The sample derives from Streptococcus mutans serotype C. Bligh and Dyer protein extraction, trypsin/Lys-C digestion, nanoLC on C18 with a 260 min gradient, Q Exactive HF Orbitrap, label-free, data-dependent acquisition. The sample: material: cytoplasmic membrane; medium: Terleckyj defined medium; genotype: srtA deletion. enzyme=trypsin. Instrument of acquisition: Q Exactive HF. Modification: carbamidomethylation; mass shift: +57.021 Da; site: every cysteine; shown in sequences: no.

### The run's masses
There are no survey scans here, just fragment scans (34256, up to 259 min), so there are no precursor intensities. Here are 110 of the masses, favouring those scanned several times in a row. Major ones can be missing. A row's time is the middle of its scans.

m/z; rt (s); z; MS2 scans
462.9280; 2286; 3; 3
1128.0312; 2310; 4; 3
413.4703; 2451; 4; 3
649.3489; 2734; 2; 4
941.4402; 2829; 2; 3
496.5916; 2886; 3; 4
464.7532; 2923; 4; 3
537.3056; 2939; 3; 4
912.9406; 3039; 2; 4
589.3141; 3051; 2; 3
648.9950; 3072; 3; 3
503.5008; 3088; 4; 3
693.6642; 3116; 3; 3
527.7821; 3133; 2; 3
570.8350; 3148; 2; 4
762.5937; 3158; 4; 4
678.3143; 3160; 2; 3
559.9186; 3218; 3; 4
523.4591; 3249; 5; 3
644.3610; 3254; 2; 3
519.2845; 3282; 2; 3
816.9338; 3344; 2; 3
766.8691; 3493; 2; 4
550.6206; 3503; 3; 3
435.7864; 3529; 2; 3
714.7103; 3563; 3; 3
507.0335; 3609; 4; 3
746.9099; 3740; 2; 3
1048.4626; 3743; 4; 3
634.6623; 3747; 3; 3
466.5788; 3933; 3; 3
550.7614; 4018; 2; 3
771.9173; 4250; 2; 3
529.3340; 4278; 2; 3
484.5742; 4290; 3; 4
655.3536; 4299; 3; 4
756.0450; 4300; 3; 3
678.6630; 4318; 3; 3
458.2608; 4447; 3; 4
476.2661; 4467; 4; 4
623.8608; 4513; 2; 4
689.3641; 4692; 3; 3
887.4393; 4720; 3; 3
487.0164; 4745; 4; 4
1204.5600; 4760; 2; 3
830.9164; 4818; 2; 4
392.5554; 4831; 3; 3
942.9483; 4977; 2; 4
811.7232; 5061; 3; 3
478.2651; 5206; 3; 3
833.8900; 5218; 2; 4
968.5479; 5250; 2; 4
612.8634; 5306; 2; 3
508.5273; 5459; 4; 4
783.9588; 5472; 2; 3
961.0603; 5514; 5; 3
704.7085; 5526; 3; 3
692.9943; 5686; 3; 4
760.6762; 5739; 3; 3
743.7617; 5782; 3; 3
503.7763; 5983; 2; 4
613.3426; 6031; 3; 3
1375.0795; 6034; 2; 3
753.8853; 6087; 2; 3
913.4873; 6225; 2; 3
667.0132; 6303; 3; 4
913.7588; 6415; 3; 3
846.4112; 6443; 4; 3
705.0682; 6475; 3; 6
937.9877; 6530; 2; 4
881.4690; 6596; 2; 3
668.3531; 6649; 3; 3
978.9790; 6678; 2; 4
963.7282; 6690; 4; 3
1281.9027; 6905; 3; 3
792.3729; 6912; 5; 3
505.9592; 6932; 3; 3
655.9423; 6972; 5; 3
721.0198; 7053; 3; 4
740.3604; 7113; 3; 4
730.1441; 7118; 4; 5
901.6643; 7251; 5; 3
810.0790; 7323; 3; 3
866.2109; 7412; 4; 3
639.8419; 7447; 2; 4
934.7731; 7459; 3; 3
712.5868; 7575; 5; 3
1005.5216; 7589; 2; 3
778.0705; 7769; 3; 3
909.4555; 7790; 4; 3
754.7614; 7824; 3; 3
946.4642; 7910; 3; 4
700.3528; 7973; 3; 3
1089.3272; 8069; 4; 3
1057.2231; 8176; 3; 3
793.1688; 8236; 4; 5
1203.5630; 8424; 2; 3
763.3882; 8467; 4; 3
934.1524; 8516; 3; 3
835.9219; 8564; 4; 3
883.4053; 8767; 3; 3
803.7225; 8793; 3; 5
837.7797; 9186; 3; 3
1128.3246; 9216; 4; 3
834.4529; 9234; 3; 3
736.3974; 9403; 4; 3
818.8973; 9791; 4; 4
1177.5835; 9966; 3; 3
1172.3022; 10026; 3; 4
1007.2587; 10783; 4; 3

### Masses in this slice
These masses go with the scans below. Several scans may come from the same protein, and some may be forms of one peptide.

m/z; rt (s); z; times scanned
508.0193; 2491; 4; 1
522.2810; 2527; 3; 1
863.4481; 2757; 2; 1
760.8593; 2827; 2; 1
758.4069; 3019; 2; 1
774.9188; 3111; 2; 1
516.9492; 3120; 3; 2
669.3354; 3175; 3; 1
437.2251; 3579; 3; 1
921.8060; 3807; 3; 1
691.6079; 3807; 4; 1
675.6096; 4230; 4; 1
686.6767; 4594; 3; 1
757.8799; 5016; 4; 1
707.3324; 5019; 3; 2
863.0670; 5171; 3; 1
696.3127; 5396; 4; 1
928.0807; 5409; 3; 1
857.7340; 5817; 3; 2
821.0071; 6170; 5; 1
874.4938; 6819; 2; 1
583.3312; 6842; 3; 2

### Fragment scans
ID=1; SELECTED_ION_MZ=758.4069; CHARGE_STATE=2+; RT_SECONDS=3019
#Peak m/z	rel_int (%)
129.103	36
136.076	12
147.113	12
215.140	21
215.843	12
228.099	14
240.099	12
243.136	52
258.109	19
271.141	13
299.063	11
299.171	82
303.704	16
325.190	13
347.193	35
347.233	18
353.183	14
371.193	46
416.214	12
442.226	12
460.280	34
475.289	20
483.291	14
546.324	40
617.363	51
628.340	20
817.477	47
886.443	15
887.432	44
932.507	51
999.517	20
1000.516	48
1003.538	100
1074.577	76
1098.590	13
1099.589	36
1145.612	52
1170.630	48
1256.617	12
Matched peaks: 129.103 [y(1)-H2O] | 147.113 [y(1)] | 215.140 [a(2)] | 240.099 [EQ-H2O internal] | 243.136 [b(2)] | 258.109 [EQ internal] | 271.141 [QAA internal] | 347.233 [y(3)] | 353.183 [b(3)-H2O] | 371.193 [b(3)] | 442.226 [b(4)] | 475.289 [y(4)] | 546.324 [y(5)] | 617.363 [y(6)] | 628.340 [y(13)-H2O++] | 817.477 [y(8)] | 932.507 [y(9)] | 1003.538 [y(10)] | 1074.577 [y(11)] | 1145.612 [y(12)] | 1256.617 [b(13)]
Plausible peptides:
1. LEQAAAN[+0.9840]SLAAQSLK (confidence 0.99)

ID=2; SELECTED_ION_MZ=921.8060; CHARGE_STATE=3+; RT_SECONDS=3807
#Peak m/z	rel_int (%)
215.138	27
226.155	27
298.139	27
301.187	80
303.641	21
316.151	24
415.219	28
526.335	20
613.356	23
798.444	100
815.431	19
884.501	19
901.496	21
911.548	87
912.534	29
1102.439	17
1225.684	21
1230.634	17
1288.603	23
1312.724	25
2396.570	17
Matched peaks: 226.155 [PK internal] | 298.139 [b(3)-H2O] | 301.187 [y(3)] | 316.151 [b(3)] | 415.219 [b(4)] | 526.335 [y(5)] | 613.356 [y(6)] | 798.444 [y(8)] | 884.501 [b(8)] | 911.548 [y(9)] | 1225.684 [y(13)] | 1288.603 [b(12)] | 1312.724 [y(14)]
Plausible peptides:
1. DSIVLKEVSSDDYSGGTVIGQSPKPGK (confidence 0.90)

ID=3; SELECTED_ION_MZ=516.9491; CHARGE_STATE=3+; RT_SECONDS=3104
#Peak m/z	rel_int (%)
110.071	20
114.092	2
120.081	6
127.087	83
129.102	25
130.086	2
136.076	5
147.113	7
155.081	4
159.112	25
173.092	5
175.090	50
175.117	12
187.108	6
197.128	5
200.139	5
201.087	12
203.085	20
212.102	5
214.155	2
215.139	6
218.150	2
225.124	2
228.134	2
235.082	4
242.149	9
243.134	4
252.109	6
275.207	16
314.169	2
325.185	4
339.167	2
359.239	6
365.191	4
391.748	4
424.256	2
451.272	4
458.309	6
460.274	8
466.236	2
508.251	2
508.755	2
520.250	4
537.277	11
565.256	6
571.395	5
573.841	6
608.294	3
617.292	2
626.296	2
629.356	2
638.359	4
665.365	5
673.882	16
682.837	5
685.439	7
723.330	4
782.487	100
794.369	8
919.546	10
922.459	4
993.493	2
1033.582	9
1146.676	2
Matched peaks: 110.071 [H immonium] | 173.092 [AE-CO internal] | 175.090 [a(2)] | 175.117 [y(1)] | 200.139 [LN-CO internal] | 201.087 [AE internal] | 203.085 [b(2)] | 212.102 [PN internal] | 215.139 [EL-CO internal] | 225.124 [EL-H2O internal] | 228.134 [LN internal] | 243.134 [EL internal] | 252.109 [NH internal] | 314.169 [AEL internal] | 325.185 [PNI internal] | 359.239 [y(3)] | 365.191 [LNH internal] | 391.748 [y(7)++] | 424.256 [PNIV internal] | 458.309 [y(4)] | 460.274 [y(8)++] | 571.395 [y(5)] | 573.841 [y(10)++] | 629.356 [y(11)-H2O++] | 638.359 [y(11)++] | 665.365 [y(12)-NH3++] | 673.882 [y(12)++] | 685.439 [y(6)] | 782.487 [y(7)] | 919.546 [y(8)] | 1033.582 [y(9)] | 1146.676 [y(10)]
Plausible peptides:
1. AMAELNHPNIVAIR (confidence 0.99)
Another precursor seems to contribute: SVLEEAKADGADFAK, charge 3, m/z 517.59; its peaks: 147.113 [y(1)] | 187.108 [b(2)] | 218.150 [y(2)] | 723.330 [y(7)] | 794.369 [y(8)] | 922.459 [y(9)] | 993.493 [y(10)]

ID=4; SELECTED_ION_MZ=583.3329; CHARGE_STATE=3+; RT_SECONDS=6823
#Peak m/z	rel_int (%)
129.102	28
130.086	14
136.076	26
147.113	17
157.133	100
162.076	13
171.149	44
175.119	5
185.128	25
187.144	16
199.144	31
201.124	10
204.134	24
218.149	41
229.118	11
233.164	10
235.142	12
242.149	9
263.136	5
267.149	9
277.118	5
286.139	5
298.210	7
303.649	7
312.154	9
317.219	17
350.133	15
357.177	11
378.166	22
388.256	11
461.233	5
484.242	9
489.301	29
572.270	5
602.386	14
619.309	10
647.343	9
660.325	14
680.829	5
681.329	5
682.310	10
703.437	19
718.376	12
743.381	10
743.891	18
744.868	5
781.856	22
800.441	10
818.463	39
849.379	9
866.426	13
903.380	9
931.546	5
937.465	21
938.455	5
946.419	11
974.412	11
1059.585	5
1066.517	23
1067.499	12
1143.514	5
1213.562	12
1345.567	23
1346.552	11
Matched peaks: 129.102 [y(1)-H2O] | 130.086 [y(1)-NH3] | 136.076 [Y immonium] | 147.113 [y(1)] | 171.149 [a(2)] | 199.144 [b(2)] | 204.134 [y(2)] | 242.149 [LGA internal] | 286.139 [DLG internal] | 298.210 [b(3)] | 317.219 [y(3)] | 357.177 [DLGA internal] | 378.166 [VYD internal] | 388.256 [y(4)] | 489.301 [y(5)] | 602.386 [y(6)] | 703.437 [y(7)] | 800.441 [y(8)-H2O] | 818.463 [y(8)] | 931.546 [y(9)] | 1059.585 [y(11)]
Plausible peptides:
1. VVVYDLGALDTITALGK (confidence 0.99)

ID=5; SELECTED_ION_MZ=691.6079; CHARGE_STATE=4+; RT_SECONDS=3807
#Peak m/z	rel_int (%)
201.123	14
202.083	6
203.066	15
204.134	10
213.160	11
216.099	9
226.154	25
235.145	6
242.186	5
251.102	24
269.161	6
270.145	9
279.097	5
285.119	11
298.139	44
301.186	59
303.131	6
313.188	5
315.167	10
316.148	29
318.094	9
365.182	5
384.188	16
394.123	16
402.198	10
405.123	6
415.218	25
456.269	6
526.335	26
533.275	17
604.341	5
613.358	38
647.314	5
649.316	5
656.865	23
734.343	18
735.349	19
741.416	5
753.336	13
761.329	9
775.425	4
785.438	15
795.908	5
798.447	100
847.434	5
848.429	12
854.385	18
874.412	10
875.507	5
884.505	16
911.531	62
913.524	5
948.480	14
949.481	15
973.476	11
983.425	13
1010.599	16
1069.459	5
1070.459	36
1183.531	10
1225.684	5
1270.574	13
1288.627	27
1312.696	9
Same neutral mass as scan 2, in a different charge state and at about the same time. The peaks in common include scan 2's b(8), b(12), y(3), y(5), y(6), y(8), y(9) and y(13).
Matched peaks: 201.123 [SI internal] | 202.083 [SGG internal] | 203.066 [b(2)] | 204.134 [y(2)] | 213.160 [IV internal] | 216.099 [QS internal] | 226.154 [PK internal] | 242.186 [LK internal] | 251.102 [YS internal] | 279.097 [DY internal] | 298.139 [b(3)-H2O] | 301.186 [y(3)] | 303.131 [SGGT internal] | 313.188 [SPK internal] | 315.167 [GGTV internal] | 316.148 [b(3)] | 318.094 [SDD internal] | 394.123 [DDY internal] | 405.123 [SSDD internal] | 415.218 [b(4)] | 456.269 [y(9)++] | 526.335 [y(5)] | 604.341 [y(13)-H2O++] | 613.358 [y(6)] | 656.865 [y(14)++] | 741.416 [y(7)] | 785.438 [b(7)] | 795.908 [y(16)++] | 798.447 [y(8)] | 884.505 [b(8)] | 911.531 [y(9)] | 1010.599 [y(10)] | 1225.684 [y(13)] | 1288.627 [b(12)]
Plausible peptides:
1. DSIVLKEVSSDDYSGGTVIGQSPKPGK (confidence 0.99)

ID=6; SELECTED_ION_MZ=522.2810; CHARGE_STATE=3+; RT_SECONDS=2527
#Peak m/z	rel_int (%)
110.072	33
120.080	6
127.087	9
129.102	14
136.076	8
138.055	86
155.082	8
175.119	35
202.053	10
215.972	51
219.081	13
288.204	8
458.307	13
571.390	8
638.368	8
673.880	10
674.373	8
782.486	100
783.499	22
Relative to scan 3, this peptide measures about 16.00 Da heavier. The peaks in common include scan 3's y(1), y(4), y(5), y(7), y(11)++ and y(12)++. Shifted by that mass: scan 3's b(2) to 219.081.
Matched peaks: 110.072 [H immonium] | 155.082 [b(2)-CH4SO] | 175.119 [y(1)] | 219.081 [b(2)] | 288.204 [y(2)] | 458.307 [y(4)] | 571.390 [y(5)] | 638.368 [y(11)++] | 673.880 [y(12)++] | 782.486 [y(7)]
Plausible peptides:
1. AM[+15.9949]AELNHPNIVAIR (confidence 0.99)

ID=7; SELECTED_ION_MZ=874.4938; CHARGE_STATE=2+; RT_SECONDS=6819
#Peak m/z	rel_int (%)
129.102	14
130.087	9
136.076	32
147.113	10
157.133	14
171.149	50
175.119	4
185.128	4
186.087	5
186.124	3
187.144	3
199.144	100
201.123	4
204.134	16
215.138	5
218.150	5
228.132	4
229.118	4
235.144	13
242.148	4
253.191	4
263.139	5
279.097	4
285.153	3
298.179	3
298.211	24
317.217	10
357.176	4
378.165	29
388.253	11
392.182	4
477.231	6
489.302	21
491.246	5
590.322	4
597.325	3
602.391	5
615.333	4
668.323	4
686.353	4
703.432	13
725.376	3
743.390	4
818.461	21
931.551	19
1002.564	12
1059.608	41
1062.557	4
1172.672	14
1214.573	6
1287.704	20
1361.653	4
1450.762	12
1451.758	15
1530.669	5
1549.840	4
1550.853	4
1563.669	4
Same neutral mass as scan 4, at another charge and at about the same time. Recurring here: scan 4's y(3), y(4), y(5), y(6), y(7), y(8), y(9) and y(11).
Matched peaks: 129.102 [y(1)-H2O] | 130.087 [y(1)-NH3] | 136.076 [Y immonium] | 147.113 [y(1)] | 157.133 [AL-CO internal] | 171.149 [a(2)] | 185.128 [AL internal] | 186.124 [y(2)-H2O] | 187.144 [TI-CO internal] | 199.144 [b(2)] | 201.123 [DL-CO internal] | 204.134 [y(2)] | 215.138 [TI internal] | 229.118 [DL internal] | 235.144 [VY-CO internal] | 242.148 [LGA internal] | 263.139 [VY internal] | 279.097 [YD internal] | 298.211 [b(3)] | 317.217 [y(3)] | 357.176 [DLGA internal] | 378.165 [VYD internal] | 388.253 [y(4)] | 392.182 [YDL internal] | 477.231 [VVYD internal] | 489.302 [y(5)] | 491.246 [VYDL internal] | 602.391 [y(6)] | 703.432 [y(7)] | 818.461 [y(8)] | 931.551 [y(9)] | 1002.564 [y(10)] | 1059.608 [y(11)] | 1172.672 [y(12)] | 1287.704 [y(13)] | 1450.762 [y(14)] | 1451.758 [y(14) iso1] | 1549.840 [y(15)] | 1550.853 [y(15) iso1]
Plausible peptides:
1. VVVYDLGALDTITALGK (confidence 0.99)

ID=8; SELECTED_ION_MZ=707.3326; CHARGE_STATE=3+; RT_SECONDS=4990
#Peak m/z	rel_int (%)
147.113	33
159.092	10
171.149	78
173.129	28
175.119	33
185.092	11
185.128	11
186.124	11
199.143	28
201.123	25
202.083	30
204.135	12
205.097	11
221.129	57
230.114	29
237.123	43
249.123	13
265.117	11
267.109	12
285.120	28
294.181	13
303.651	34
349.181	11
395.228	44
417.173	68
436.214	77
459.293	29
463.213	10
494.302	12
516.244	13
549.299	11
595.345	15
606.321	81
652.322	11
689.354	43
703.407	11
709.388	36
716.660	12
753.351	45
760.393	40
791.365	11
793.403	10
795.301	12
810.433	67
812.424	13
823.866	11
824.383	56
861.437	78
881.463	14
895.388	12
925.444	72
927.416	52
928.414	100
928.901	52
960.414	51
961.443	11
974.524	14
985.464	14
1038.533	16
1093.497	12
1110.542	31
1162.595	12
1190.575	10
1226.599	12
Matched peaks: 175.119 [y(1)] | 202.083 [b(2)] | 285.120 [b(3)-H2O] | 349.181 [y(3)] | 436.214 [y(4)] | 549.299 [y(5)] | 606.321 [y(6)] | 689.354 [y(7)-CH4SO] | 753.351 [y(7)] | 760.393 [y(8)-CH4SO] | 795.301 [b(7)] | 824.383 [y(8)] | 861.437 [y(9)-CH4SO] | 925.444 [y(9)] | 974.524 [y(10)-CH4SO] | 1038.533 [y(10)] | 1226.599 [y(12)]
Plausible peptides:
1. NSTYEEAVSTLTAM[+15.9949]GISSSR (confidence 0.99)
Another precursor seems to contribute: AASPGFDVTYDNATNTVTFK, charge 3, m/z 707.00; its peaks: 147.113 [y(1)] | 230.114 [b(3)] | 294.181 [y(2)] | 395.228 [y(3)] | 595.345 [y(5)] | 709.388 [y(6)] | 810.433 [y(7)] | 1110.542 [y(10)]

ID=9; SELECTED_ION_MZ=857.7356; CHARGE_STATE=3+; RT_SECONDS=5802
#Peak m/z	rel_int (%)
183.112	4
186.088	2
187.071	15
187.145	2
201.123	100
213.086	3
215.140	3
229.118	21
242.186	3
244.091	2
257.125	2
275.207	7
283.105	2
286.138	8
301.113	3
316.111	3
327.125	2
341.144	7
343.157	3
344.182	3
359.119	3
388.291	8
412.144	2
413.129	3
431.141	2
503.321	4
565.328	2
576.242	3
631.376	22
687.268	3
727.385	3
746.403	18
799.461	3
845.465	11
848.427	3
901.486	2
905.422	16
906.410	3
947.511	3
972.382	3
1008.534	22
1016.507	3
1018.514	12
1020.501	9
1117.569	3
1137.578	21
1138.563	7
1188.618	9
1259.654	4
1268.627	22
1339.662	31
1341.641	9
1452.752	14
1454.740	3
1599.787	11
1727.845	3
Matched peaks: 186.088 [GQ internal] | 187.071 [GE internal] | 201.123 [a(2)] | 229.118 [b(2)] | 242.186 [LK internal] | 244.091 [DGA internal] | 257.125 [QQ internal] | 275.207 [y(2)] | 286.138 [b(3)] | 301.113 [DGQ internal] | 316.111 [GEE internal] | 359.119 [DGAD internal] | 388.291 [y(3)] | 431.141 [GEED internal] | 503.321 [y(4)] | 631.376 [y(6)] | 746.403 [y(7)] | 845.465 [y(8)] | 972.382 [b(9)] | 1008.534 [y(9)] | 1137.578 [y(10)] | 1268.627 [y(11)] | 1339.662 [y(12)] | 1452.752 [y(13)] | 1599.787 [y(14)] | 1727.845 [y(15)]
Plausible peptides:
1. DIGEEDGQQFLAMEYVDGADLKK (confidence 0.99)

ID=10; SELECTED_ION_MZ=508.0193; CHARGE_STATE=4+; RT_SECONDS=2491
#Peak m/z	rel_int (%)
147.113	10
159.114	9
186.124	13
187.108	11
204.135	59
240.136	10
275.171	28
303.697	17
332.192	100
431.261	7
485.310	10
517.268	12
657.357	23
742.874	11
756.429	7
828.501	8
Matched peaks: 147.113 [y(1)] | 186.124 [y(2)-H2O] | 187.108 [y(2)-NH3] | 204.135 [y(2)] | 240.136 [b(3)-H2O] | 275.171 [y(3)] | 332.192 [y(4)] | 431.261 [y(5)] | 485.310 [b(5)] | 657.357 [b(7)] | 742.874 [b(14)++] | 756.429 [b(8)]
Plausible peptides:
1. SGLKVGDVQKIEDDNVGAGK (confidence 0.90)

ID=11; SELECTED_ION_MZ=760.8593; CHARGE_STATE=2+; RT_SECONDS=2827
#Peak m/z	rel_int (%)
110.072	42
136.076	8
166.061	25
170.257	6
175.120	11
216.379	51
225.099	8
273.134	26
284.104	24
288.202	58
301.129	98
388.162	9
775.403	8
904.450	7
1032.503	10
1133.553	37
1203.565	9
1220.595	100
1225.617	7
Matched peaks: 110.072 [H immonium] | 136.076 [Y immonium] | 175.120 [y(1)] | 225.099 [HS internal] | 273.134 [a(2)] | 288.202 [y(2)] | 301.129 [b(2)] | 388.162 [b(3)] | 775.403 [y(6)] | 904.450 [y(7)] | 1032.503 [y(8)] | 1133.553 [y(9)] | 1203.565 [y(10)-NH3] | 1220.595 [y(10)]
Plausible peptides:
1. YHSTQEMLQDLR (confidence 0.99)

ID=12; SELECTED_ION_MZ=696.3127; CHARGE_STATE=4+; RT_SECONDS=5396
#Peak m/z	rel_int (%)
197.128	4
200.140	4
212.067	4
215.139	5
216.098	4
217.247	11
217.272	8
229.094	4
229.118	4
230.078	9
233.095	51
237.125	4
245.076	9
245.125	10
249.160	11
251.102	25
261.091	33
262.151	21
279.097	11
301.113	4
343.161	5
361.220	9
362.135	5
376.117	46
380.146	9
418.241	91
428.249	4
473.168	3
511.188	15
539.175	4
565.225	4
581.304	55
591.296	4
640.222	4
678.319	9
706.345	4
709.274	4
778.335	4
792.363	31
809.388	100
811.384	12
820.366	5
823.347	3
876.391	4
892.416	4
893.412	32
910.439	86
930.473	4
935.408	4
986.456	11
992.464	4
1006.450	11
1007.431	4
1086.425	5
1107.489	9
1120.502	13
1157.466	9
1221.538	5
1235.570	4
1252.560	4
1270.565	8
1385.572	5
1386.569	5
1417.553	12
Matched peaks: 197.128 [LT-H2O internal] | 215.139 [LT internal] | 216.098 [TN internal] | 229.094 [NN internal] | 229.118 [ID internal] | 230.078 [DN internal] | 233.095 [a(2)] | 245.076 [ED internal] | 245.125 [y(2)-NH3] | 251.102 [DY-CO internal] | 261.091 [b(2)] | 262.151 [y(2)] | 279.097 [DY internal] | 301.113 [GQD internal] | 343.161 [IDN internal] | 361.220 [y(3)] | 362.135 [DYT-H2O internal] | 376.117 [b(3)] | 380.146 [DYT internal] | 418.241 [y(4)] | 428.249 [KDAI internal] | 511.188 [a(4)] | 539.175 [b(4)] | 581.304 [y(5)] | 640.222 [b(5)] | 678.319 [y(6)-NH3] | 709.274 [b(12)++] | 792.363 [y(7)-NH3] | 809.388 [y(7)] | 823.347 [b(14)++] | 893.412 [y(8)-NH3] | 910.439 [y(8)] | 1235.570 [y(11)-NH3] | 1252.560 [y(22)-H2O++] | 1417.553 [b(12)]
Plausible peptides:
1. MEDYTGQDYKDAIDNLTNNYGVSR (confidence 0.99)

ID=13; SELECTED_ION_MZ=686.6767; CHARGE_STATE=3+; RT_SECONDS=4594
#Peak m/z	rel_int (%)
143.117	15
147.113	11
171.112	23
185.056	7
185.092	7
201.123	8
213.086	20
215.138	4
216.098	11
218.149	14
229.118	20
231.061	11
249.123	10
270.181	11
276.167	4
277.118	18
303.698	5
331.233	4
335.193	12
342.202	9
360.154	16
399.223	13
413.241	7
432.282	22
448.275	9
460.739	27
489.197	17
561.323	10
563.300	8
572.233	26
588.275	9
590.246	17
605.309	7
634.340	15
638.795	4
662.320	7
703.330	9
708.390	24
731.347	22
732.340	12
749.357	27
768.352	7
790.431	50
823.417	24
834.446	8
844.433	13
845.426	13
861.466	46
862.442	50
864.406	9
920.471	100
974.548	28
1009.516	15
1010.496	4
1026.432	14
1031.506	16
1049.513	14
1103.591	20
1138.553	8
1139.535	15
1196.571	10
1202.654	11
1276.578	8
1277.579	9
Matched peaks: 147.113 [y(1)] | 185.092 [PD-CO internal] | 201.123 [y(2)-NH3] | 213.086 [PD internal] | 215.138 [TI internal] | 216.098 [AGS internal] | 218.149 [y(2)] | 249.123 [FE-CO internal] | 277.118 [FE internal] | 331.233 [y(3)] | 360.154 [PDF internal] | 432.282 [y(4)] | 460.739 [y(8)++] | 489.197 [FEPD internal] | 561.323 [y(5)] | 588.275 [b(5)-NH3] | 590.246 [PDFET internal] | 605.309 [b(5)] | 662.320 [b(6)] | 703.330 [PDFETI internal] | 708.390 [y(6)] | 731.347 [b(7)-H2O] | 749.357 [b(7)] | 823.417 [y(7)] | 834.446 [a(8)] | 844.433 [b(8)-H2O] | 862.442 [b(8)] | 864.406 [b(15)++] | 920.471 [y(8)] | 1009.516 [b(9)] | 1031.506 [y(9)-H2O] | 1049.513 [y(9)] | 1138.553 [b(10)] | 1196.571 [y(10)]
Plausible peptides:
1. KYQNAGSLFEPDFETIAK (confidence 0.99)
Another precursor seems to contribute: AVVELAGVADITSK, charge 2, m/z 686.89; its peaks: 171.112 [b(2)] | 270.181 [b(3)] | 335.193 [y(3)] | 399.223 [b(4)] | 448.275 [y(4)] | 563.300 [y(5)] | 634.340 [y(6)] | 790.431 [y(8)] | 861.466 [y(9)] | 974.548 [y(10)] | 1103.591 [y(11)] | 1202.654 [y(12)]

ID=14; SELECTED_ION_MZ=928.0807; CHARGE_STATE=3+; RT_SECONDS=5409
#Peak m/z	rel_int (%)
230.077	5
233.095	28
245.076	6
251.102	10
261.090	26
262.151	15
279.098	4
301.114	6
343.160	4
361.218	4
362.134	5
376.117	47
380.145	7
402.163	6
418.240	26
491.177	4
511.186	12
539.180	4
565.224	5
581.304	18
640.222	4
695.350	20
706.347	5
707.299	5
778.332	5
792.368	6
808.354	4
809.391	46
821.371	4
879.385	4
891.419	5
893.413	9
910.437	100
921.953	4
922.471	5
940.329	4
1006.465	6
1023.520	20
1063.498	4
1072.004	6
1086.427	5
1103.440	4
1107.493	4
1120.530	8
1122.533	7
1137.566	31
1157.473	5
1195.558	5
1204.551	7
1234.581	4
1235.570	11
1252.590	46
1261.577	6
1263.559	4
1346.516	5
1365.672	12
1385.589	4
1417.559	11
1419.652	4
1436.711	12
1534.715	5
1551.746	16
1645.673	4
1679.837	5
The same neutral mass as scan 12, in a different charge state and at about the same time. Shared peaks include scan 12's b(5), b(12), y(2), y(3), y(4), y(5), y(7) and y(8).
Matched peaks: 230.077 [DN internal] | 233.095 [a(2)] | 245.076 [ED internal] | 251.102 [DY-CO internal] | 261.090 [b(2)] | 262.151 [y(2)] | 279.098 [DY internal] | 301.114 [GQD internal] | 343.160 [IDN internal] | 361.218 [y(3)] | 362.134 [DYT-H2O internal] | 376.117 [b(3)] | 380.145 [DYT internal] | 402.163 [TGQD internal] | 418.240 [y(4)] | 511.186 [a(4)] | 539.180 [b(4)] | 581.304 [y(5)] | 640.222 [b(5)] | 695.350 [y(6)] | 792.368 [y(7)-NH3] | 809.391 [y(7)] | 893.413 [y(8)-NH3] | 910.437 [y(8)] | 921.953 [y(16)++] | 940.329 [b(8)] | 1023.520 [y(9)] | 1063.498 [y(19)-NH3++] | 1072.004 [y(19)++] | 1120.530 [y(10)-NH3] | 1122.533 [y(20)++] | 1137.566 [y(10)] | 1195.558 [y(21)-NH3++] | 1234.581 [y(11)-H2O] | 1235.570 [y(11)-NH3] | 1252.590 [y(11)] | 1261.577 [y(22)++] | 1346.516 [b(11)] | 1365.672 [y(12)] | 1417.559 [b(12)] | 1436.711 [y(13)] | 1534.715 [y(14)-NH3] | 1551.746 [y(14)] | 1645.673 [b(14)] | 1679.837 [y(15)]
Plausible peptides:
1. MEDYTGQDYKDAIDNLTNNYGVSR (confidence 0.99)

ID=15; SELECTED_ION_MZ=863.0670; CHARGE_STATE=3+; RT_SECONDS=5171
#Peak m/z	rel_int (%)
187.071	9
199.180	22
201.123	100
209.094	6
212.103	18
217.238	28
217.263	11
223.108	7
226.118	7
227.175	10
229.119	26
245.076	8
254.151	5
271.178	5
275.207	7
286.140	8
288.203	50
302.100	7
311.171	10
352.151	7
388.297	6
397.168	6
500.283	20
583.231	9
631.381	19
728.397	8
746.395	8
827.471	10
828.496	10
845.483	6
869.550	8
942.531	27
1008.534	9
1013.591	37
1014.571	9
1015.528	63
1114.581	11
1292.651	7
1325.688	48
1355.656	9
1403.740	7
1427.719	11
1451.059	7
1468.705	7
Against scan 9, this peptide measures about 15.99 Da heavier. The peaks in common include scan 9's b(2), b(3), y(2), y(3), y(6), y(7), y(8) and y(9). Moved by the same mass: scan 9's y(12) to 1355.656.
Matched peaks: 201.123 [a(2)] | 229.119 [b(2)] | 275.207 [y(2)] | 286.140 [b(3)] | 302.100 [EDG internal] | 388.297 [y(3)] | 397.168 [b(4)-H2O] | 631.381 [y(6)] | 728.397 [y(7)-H2O] | 746.395 [y(7)] | 827.471 [y(8)-H2O] | 845.483 [y(8)] | 1008.534 [y(9)] | 1355.656 [y(12)]
Plausible peptides:
1. DIGEEDGQQFLAM[+15.9949]EYVDGADLKK (confidence 0.90)

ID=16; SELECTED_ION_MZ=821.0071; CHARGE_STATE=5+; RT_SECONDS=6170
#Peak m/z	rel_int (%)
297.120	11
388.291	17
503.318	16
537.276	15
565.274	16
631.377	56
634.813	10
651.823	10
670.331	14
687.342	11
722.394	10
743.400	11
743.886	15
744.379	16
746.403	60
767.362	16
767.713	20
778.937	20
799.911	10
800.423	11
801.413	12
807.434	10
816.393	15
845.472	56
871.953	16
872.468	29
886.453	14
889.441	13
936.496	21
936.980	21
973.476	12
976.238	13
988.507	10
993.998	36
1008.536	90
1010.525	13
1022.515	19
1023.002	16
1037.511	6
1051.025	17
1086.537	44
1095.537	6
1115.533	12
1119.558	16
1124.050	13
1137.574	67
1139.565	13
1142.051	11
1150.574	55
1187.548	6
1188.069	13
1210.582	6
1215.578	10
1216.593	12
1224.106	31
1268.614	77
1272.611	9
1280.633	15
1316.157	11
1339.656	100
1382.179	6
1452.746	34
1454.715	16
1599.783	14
Compared with scan 9, the neutral mass is about 1529.81 Da heavier. Recurring here: that scan's y(6), y(7), y(8), y(9), y(10), y(11), y(12) and y(13).
Matched peaks: 388.291 [y(3)] | 503.318 [y(4)] | 631.377 [y(6)] | 634.813 [y(11)++] | 670.331 [y(12)++] | 746.403 [y(7)] | 845.472 [y(8)] | 1008.536 [y(9)] | 1119.558 [y(10)-H2O] | 1137.574 [y(10)] | 1268.614 [y(11)] | 1339.656 [y(12)] | 1452.746 [y(13)]
Plausible peptides:
1. AMAELNHPNIVAIRDIGEEDGQQFLAMEYVDGADLKK (confidence 0.90)

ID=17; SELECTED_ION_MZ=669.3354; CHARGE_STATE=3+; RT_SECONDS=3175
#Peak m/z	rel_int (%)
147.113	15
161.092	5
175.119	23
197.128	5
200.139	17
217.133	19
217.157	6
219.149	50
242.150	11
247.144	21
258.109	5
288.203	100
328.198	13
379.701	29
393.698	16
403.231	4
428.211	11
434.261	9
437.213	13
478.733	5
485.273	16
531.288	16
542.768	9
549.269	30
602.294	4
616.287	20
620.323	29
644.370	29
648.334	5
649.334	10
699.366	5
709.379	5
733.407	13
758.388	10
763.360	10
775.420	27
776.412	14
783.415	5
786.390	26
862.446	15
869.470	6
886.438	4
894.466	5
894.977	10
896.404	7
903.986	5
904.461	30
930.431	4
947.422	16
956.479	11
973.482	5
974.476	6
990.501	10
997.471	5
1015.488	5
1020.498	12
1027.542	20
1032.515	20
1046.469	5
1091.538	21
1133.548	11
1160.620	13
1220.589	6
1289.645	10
Relative to scan 11, this peptide measures about 485.28 Da heavier. The peaks in common include scan 11's y(1), y(2), y(6), y(7), y(8), y(9) and y(10).
Matched peaks: 175.119 [y(1)] | 197.128 [b(2)-H2O] | 242.150 [LQ internal] | 258.109 [QE internal] | 288.203 [y(2)] | 379.701 [y(6)-NH3++] | 393.698 [b(6)++] | 403.231 [y(3)] | 428.211 [b(7)-H2O++] | 437.213 [b(7)++] | 478.733 [b(8)-H2O++] | 531.288 [y(4)] | 542.768 [b(9)-H2O++] | 602.294 [y(10)-NH3++] | 616.287 [b(10)++] | 644.370 [y(5)] | 649.334 [b(5)] | 758.388 [y(6)-NH3] | 775.420 [y(6)] | 786.390 [b(6)] | 886.438 [y(7)-H2O] | 904.461 [y(7)] | 974.476 [b(8)] | 1015.488 [y(8)-NH3] | 1032.515 [y(8)] | 1133.548 [y(9)] | 1220.589 [y(10)]
Plausible peptides:
1. LTDRYHSTQEMLQDLR (confidence 0.90)
Another precursor seems to contribute: AKQLFKEGLQEIGETSVK, charge 3, m/z 669.04; its peaks: 147.113 [y(1)] | 200.139 [b(2)] | 328.198 [b(3)] | 434.261 [y(4)] | 620.323 [y(6)] | 733.407 [y(7)] | 862.446 [y(8)] | 1160.620 [y(11)]

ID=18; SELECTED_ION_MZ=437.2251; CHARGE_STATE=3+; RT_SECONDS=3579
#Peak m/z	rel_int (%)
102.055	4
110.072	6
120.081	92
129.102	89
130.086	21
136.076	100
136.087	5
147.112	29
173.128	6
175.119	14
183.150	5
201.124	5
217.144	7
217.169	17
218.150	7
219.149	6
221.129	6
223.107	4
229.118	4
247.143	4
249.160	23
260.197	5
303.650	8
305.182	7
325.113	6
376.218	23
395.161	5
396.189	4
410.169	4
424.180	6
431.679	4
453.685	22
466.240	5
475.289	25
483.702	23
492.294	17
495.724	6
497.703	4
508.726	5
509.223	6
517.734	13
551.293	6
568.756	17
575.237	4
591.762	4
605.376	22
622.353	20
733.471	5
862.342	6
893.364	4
Matched peaks: 102.055 [a(1)] | 120.081 [F immonium] | 129.102 [y(1)-H2O] | 130.086 [y(1)-NH3] | 147.112 [y(1)] | 201.124 [y(2)-NH3] | 218.150 [y(2)] | 305.182 [y(3)] | 376.218 [y(4)] | 475.289 [y(5)] | 575.237 [b(6)] | 622.353 [y(6)]
Plausible peptides:
1. EGSSVDIFVASAK (confidence 0.99)

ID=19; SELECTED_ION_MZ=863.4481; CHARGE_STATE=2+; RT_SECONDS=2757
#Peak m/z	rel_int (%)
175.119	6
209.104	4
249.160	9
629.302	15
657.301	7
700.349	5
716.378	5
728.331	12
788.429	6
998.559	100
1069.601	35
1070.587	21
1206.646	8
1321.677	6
Matched peaks: 175.119 [y(1)] | 209.104 [HA internal] | 249.160 [a(2)] | 629.302 [a(5)] | 657.301 [b(5)] | 716.378 [y(13)-H2O++] | 728.331 [b(6)] | 788.429 [y(7)] | 998.559 [y(9)] | 1069.601 [y(10)] | 1206.646 [y(11)] | 1321.677 [y(12)]
Plausible peptides:
1. YIQDHAPLSNAEVIR (confidence 0.90)

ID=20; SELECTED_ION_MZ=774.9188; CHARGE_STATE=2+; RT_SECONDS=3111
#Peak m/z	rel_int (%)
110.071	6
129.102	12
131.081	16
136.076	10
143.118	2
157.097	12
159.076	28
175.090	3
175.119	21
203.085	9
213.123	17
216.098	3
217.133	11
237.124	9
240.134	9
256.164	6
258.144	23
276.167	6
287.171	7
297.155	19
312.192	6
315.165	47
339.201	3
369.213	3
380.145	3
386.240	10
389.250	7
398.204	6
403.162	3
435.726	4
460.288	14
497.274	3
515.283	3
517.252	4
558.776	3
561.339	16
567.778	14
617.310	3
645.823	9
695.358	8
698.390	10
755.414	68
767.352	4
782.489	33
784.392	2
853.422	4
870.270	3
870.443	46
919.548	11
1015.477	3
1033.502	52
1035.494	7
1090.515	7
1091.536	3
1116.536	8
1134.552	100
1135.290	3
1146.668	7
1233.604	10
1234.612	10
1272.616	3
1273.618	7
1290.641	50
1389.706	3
The same neutral mass as scan 3, at another charge and at about the same time. Shared peaks include scan 3's b(2), y(1), y(7), y(8) and y(10).
Matched peaks: 110.071 [H immonium] | 175.090 [a(2)] | 175.119 [y(1)] | 203.085 [b(2)] | 403.162 [b(4)] | 767.352 [b(7)] | 782.489 [y(7)] | 919.548 [y(8)] | 1091.536 [b(10)] | 1146.668 [y(10)]
Plausible peptides:
1. AMAELNHPNIVAIR (confidence 0.90)

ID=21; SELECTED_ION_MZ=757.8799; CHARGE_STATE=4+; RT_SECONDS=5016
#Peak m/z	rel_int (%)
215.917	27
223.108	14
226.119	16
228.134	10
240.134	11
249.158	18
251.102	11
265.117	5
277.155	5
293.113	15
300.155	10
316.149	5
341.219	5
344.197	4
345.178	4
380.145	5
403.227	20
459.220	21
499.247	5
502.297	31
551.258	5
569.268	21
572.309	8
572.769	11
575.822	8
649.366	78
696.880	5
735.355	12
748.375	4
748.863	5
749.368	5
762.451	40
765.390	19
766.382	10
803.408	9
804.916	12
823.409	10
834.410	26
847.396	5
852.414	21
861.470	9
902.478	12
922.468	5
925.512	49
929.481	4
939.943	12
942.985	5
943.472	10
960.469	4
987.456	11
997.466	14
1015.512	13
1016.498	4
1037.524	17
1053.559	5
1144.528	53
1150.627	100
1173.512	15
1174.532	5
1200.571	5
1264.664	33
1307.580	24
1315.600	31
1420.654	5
Matched peaks: 223.108 [SY-CO internal] | 226.119 [PQ internal] | 249.158 [YI-CO internal] | 251.102 [SY internal] | 265.117 [YE-CO internal] | 277.155 [YI internal] | 293.113 [YE internal] | 345.178 [SEK internal] | 380.145 [SYE internal] | 403.227 [y(3)] | 459.220 [SEKN internal] | 499.247 [b(10)-H2O++] | 502.297 [y(4)] | 551.258 [b(6)-H2O] | 569.268 [b(6)] | 572.769 [b(11)++] | 575.822 [y(9)++] | 649.366 [y(5)] | 696.880 [y(11)++] | 762.451 [y(6)] | 765.390 [b(8)] | 804.916 [y(13)++] | 834.410 [b(9)-H2O] | 852.414 [b(9)] | 861.470 [y(14)++] | 925.512 [y(7)] | 939.943 [b(17)++] | 942.985 [y(15)++] | 997.466 [b(10)-H2O] | 1053.559 [y(8)] | 1144.528 [b(11)] | 1150.627 [y(9)] | 1264.664 [y(10)] | 1307.580 [b(12)] | 1420.654 [b(13)]
Plausible peptides:
1. VSTHGSPVSYEYISEKNPQYLFVLDR (confidence 0.99)

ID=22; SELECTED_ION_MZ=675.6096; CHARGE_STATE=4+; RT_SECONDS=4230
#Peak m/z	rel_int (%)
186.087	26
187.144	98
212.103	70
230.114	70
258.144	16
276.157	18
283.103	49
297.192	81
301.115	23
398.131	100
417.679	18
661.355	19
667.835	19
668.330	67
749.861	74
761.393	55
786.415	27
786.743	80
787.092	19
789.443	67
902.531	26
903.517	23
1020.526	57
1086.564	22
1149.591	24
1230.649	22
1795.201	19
Matched peaks: 212.103 [b(3)-H2O] | 230.114 [b(3)] | 301.115 [GQD internal] | 661.355 [y(6)] | 786.415 [y(22)+++] | 789.443 [y(7)] | 902.531 [y(8)] | 1086.564 [y(20)++] | 1230.649 [y(11)]
Plausible peptides:
1. GATIGQDASADKILQNDVIKDTNAIK (confidence 0.90)

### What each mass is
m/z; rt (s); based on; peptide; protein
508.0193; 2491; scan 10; SGLKVGDVQKIEDDNVGAGK; pknB
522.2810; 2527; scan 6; AM[+15.9949]AELNHPNIVAIR; pknB
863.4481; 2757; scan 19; YIQDHAPLSNAEVIR; pknB
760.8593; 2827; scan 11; YHSTQEMLQDLR; pknB
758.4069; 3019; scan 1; LEQAAAN[+0.9840]SLAAQSLK; pknB
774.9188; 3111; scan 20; AMAELNHPNIVAIR; pknB
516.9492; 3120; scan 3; AMAELNHPNIVAIR; pknB
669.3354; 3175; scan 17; LTDRYHSTQEMLQDLR; pknB
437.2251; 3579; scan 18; EGSSVDIFVASAK; pknB
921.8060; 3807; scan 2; DSIVLKEVSSDDYSGGTVIGQSPKPGK; pknB
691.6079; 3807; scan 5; DSIVLKEVSSDDYSGGTVIGQSPKPGK; pknB
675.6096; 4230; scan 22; GATIGQDASADKILQNDVIKDTNAIK; ABC transporter, periplasmic ferrichrome-binding protein (Q8DUD7)
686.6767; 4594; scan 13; KYQNAGSLFEPDFETIAK; ABC transporter, periplasmic ferrichrome-binding protein (Q8DUD7)
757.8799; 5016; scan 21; VSTHGSPVSYEYISEKNPQYLFVLDR; ABC transporter, periplasmic ferrichrome-binding protein (Q8DUD7)
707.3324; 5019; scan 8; NSTYEEAVSTLTAM[+15.9949]GISSSR; pknB
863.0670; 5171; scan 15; DIGEEDGQQFLAM[+15.9949]EYVDGADLKK; pknB
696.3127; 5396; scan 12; MEDYTGQDYKDAIDNLTNNYGVSR; pknB
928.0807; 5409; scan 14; MEDYTGQDYKDAIDNLTNNYGVSR; pknB
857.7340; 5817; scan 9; DIGEEDGQQFLAMEYVDGADLKK; pknB
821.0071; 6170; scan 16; AMAELNHPNIVAIRDIGEEDGQQFLAMEYVDGADLKK; pknB
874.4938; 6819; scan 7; VVVYDLGALDTITALGK; ABC transporter, periplasmic ferrichrome-binding protein (Q8DUD7)
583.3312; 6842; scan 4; VVVYDLGALDTITALGK; ABC transporter, periplasmic ferrichrome-binding protein (Q8DUD7)

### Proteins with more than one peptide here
- Scans 1, 2, 3, 5, 6, 8, 9, 10, 11, 12, 14, 15, 16, 17, 18, 19 and 20: 12 peptides of Serine/threonine-protein kinase StkP (pknB, A0AAX1K050). These scans cover residues 64-115, 255-270, 297-311, 390-409, 423-435, 439-489 and 513-532 of its 616 residues.
- Scans 4, 7, 13, 21 and 22: 4 peptides of ABC transporter, periplasmic ferrichrome-binding protein (SMU_998, Q8DUD7). These scans cover residues 66-82, 111-128 and 253-304 of its 340 residues.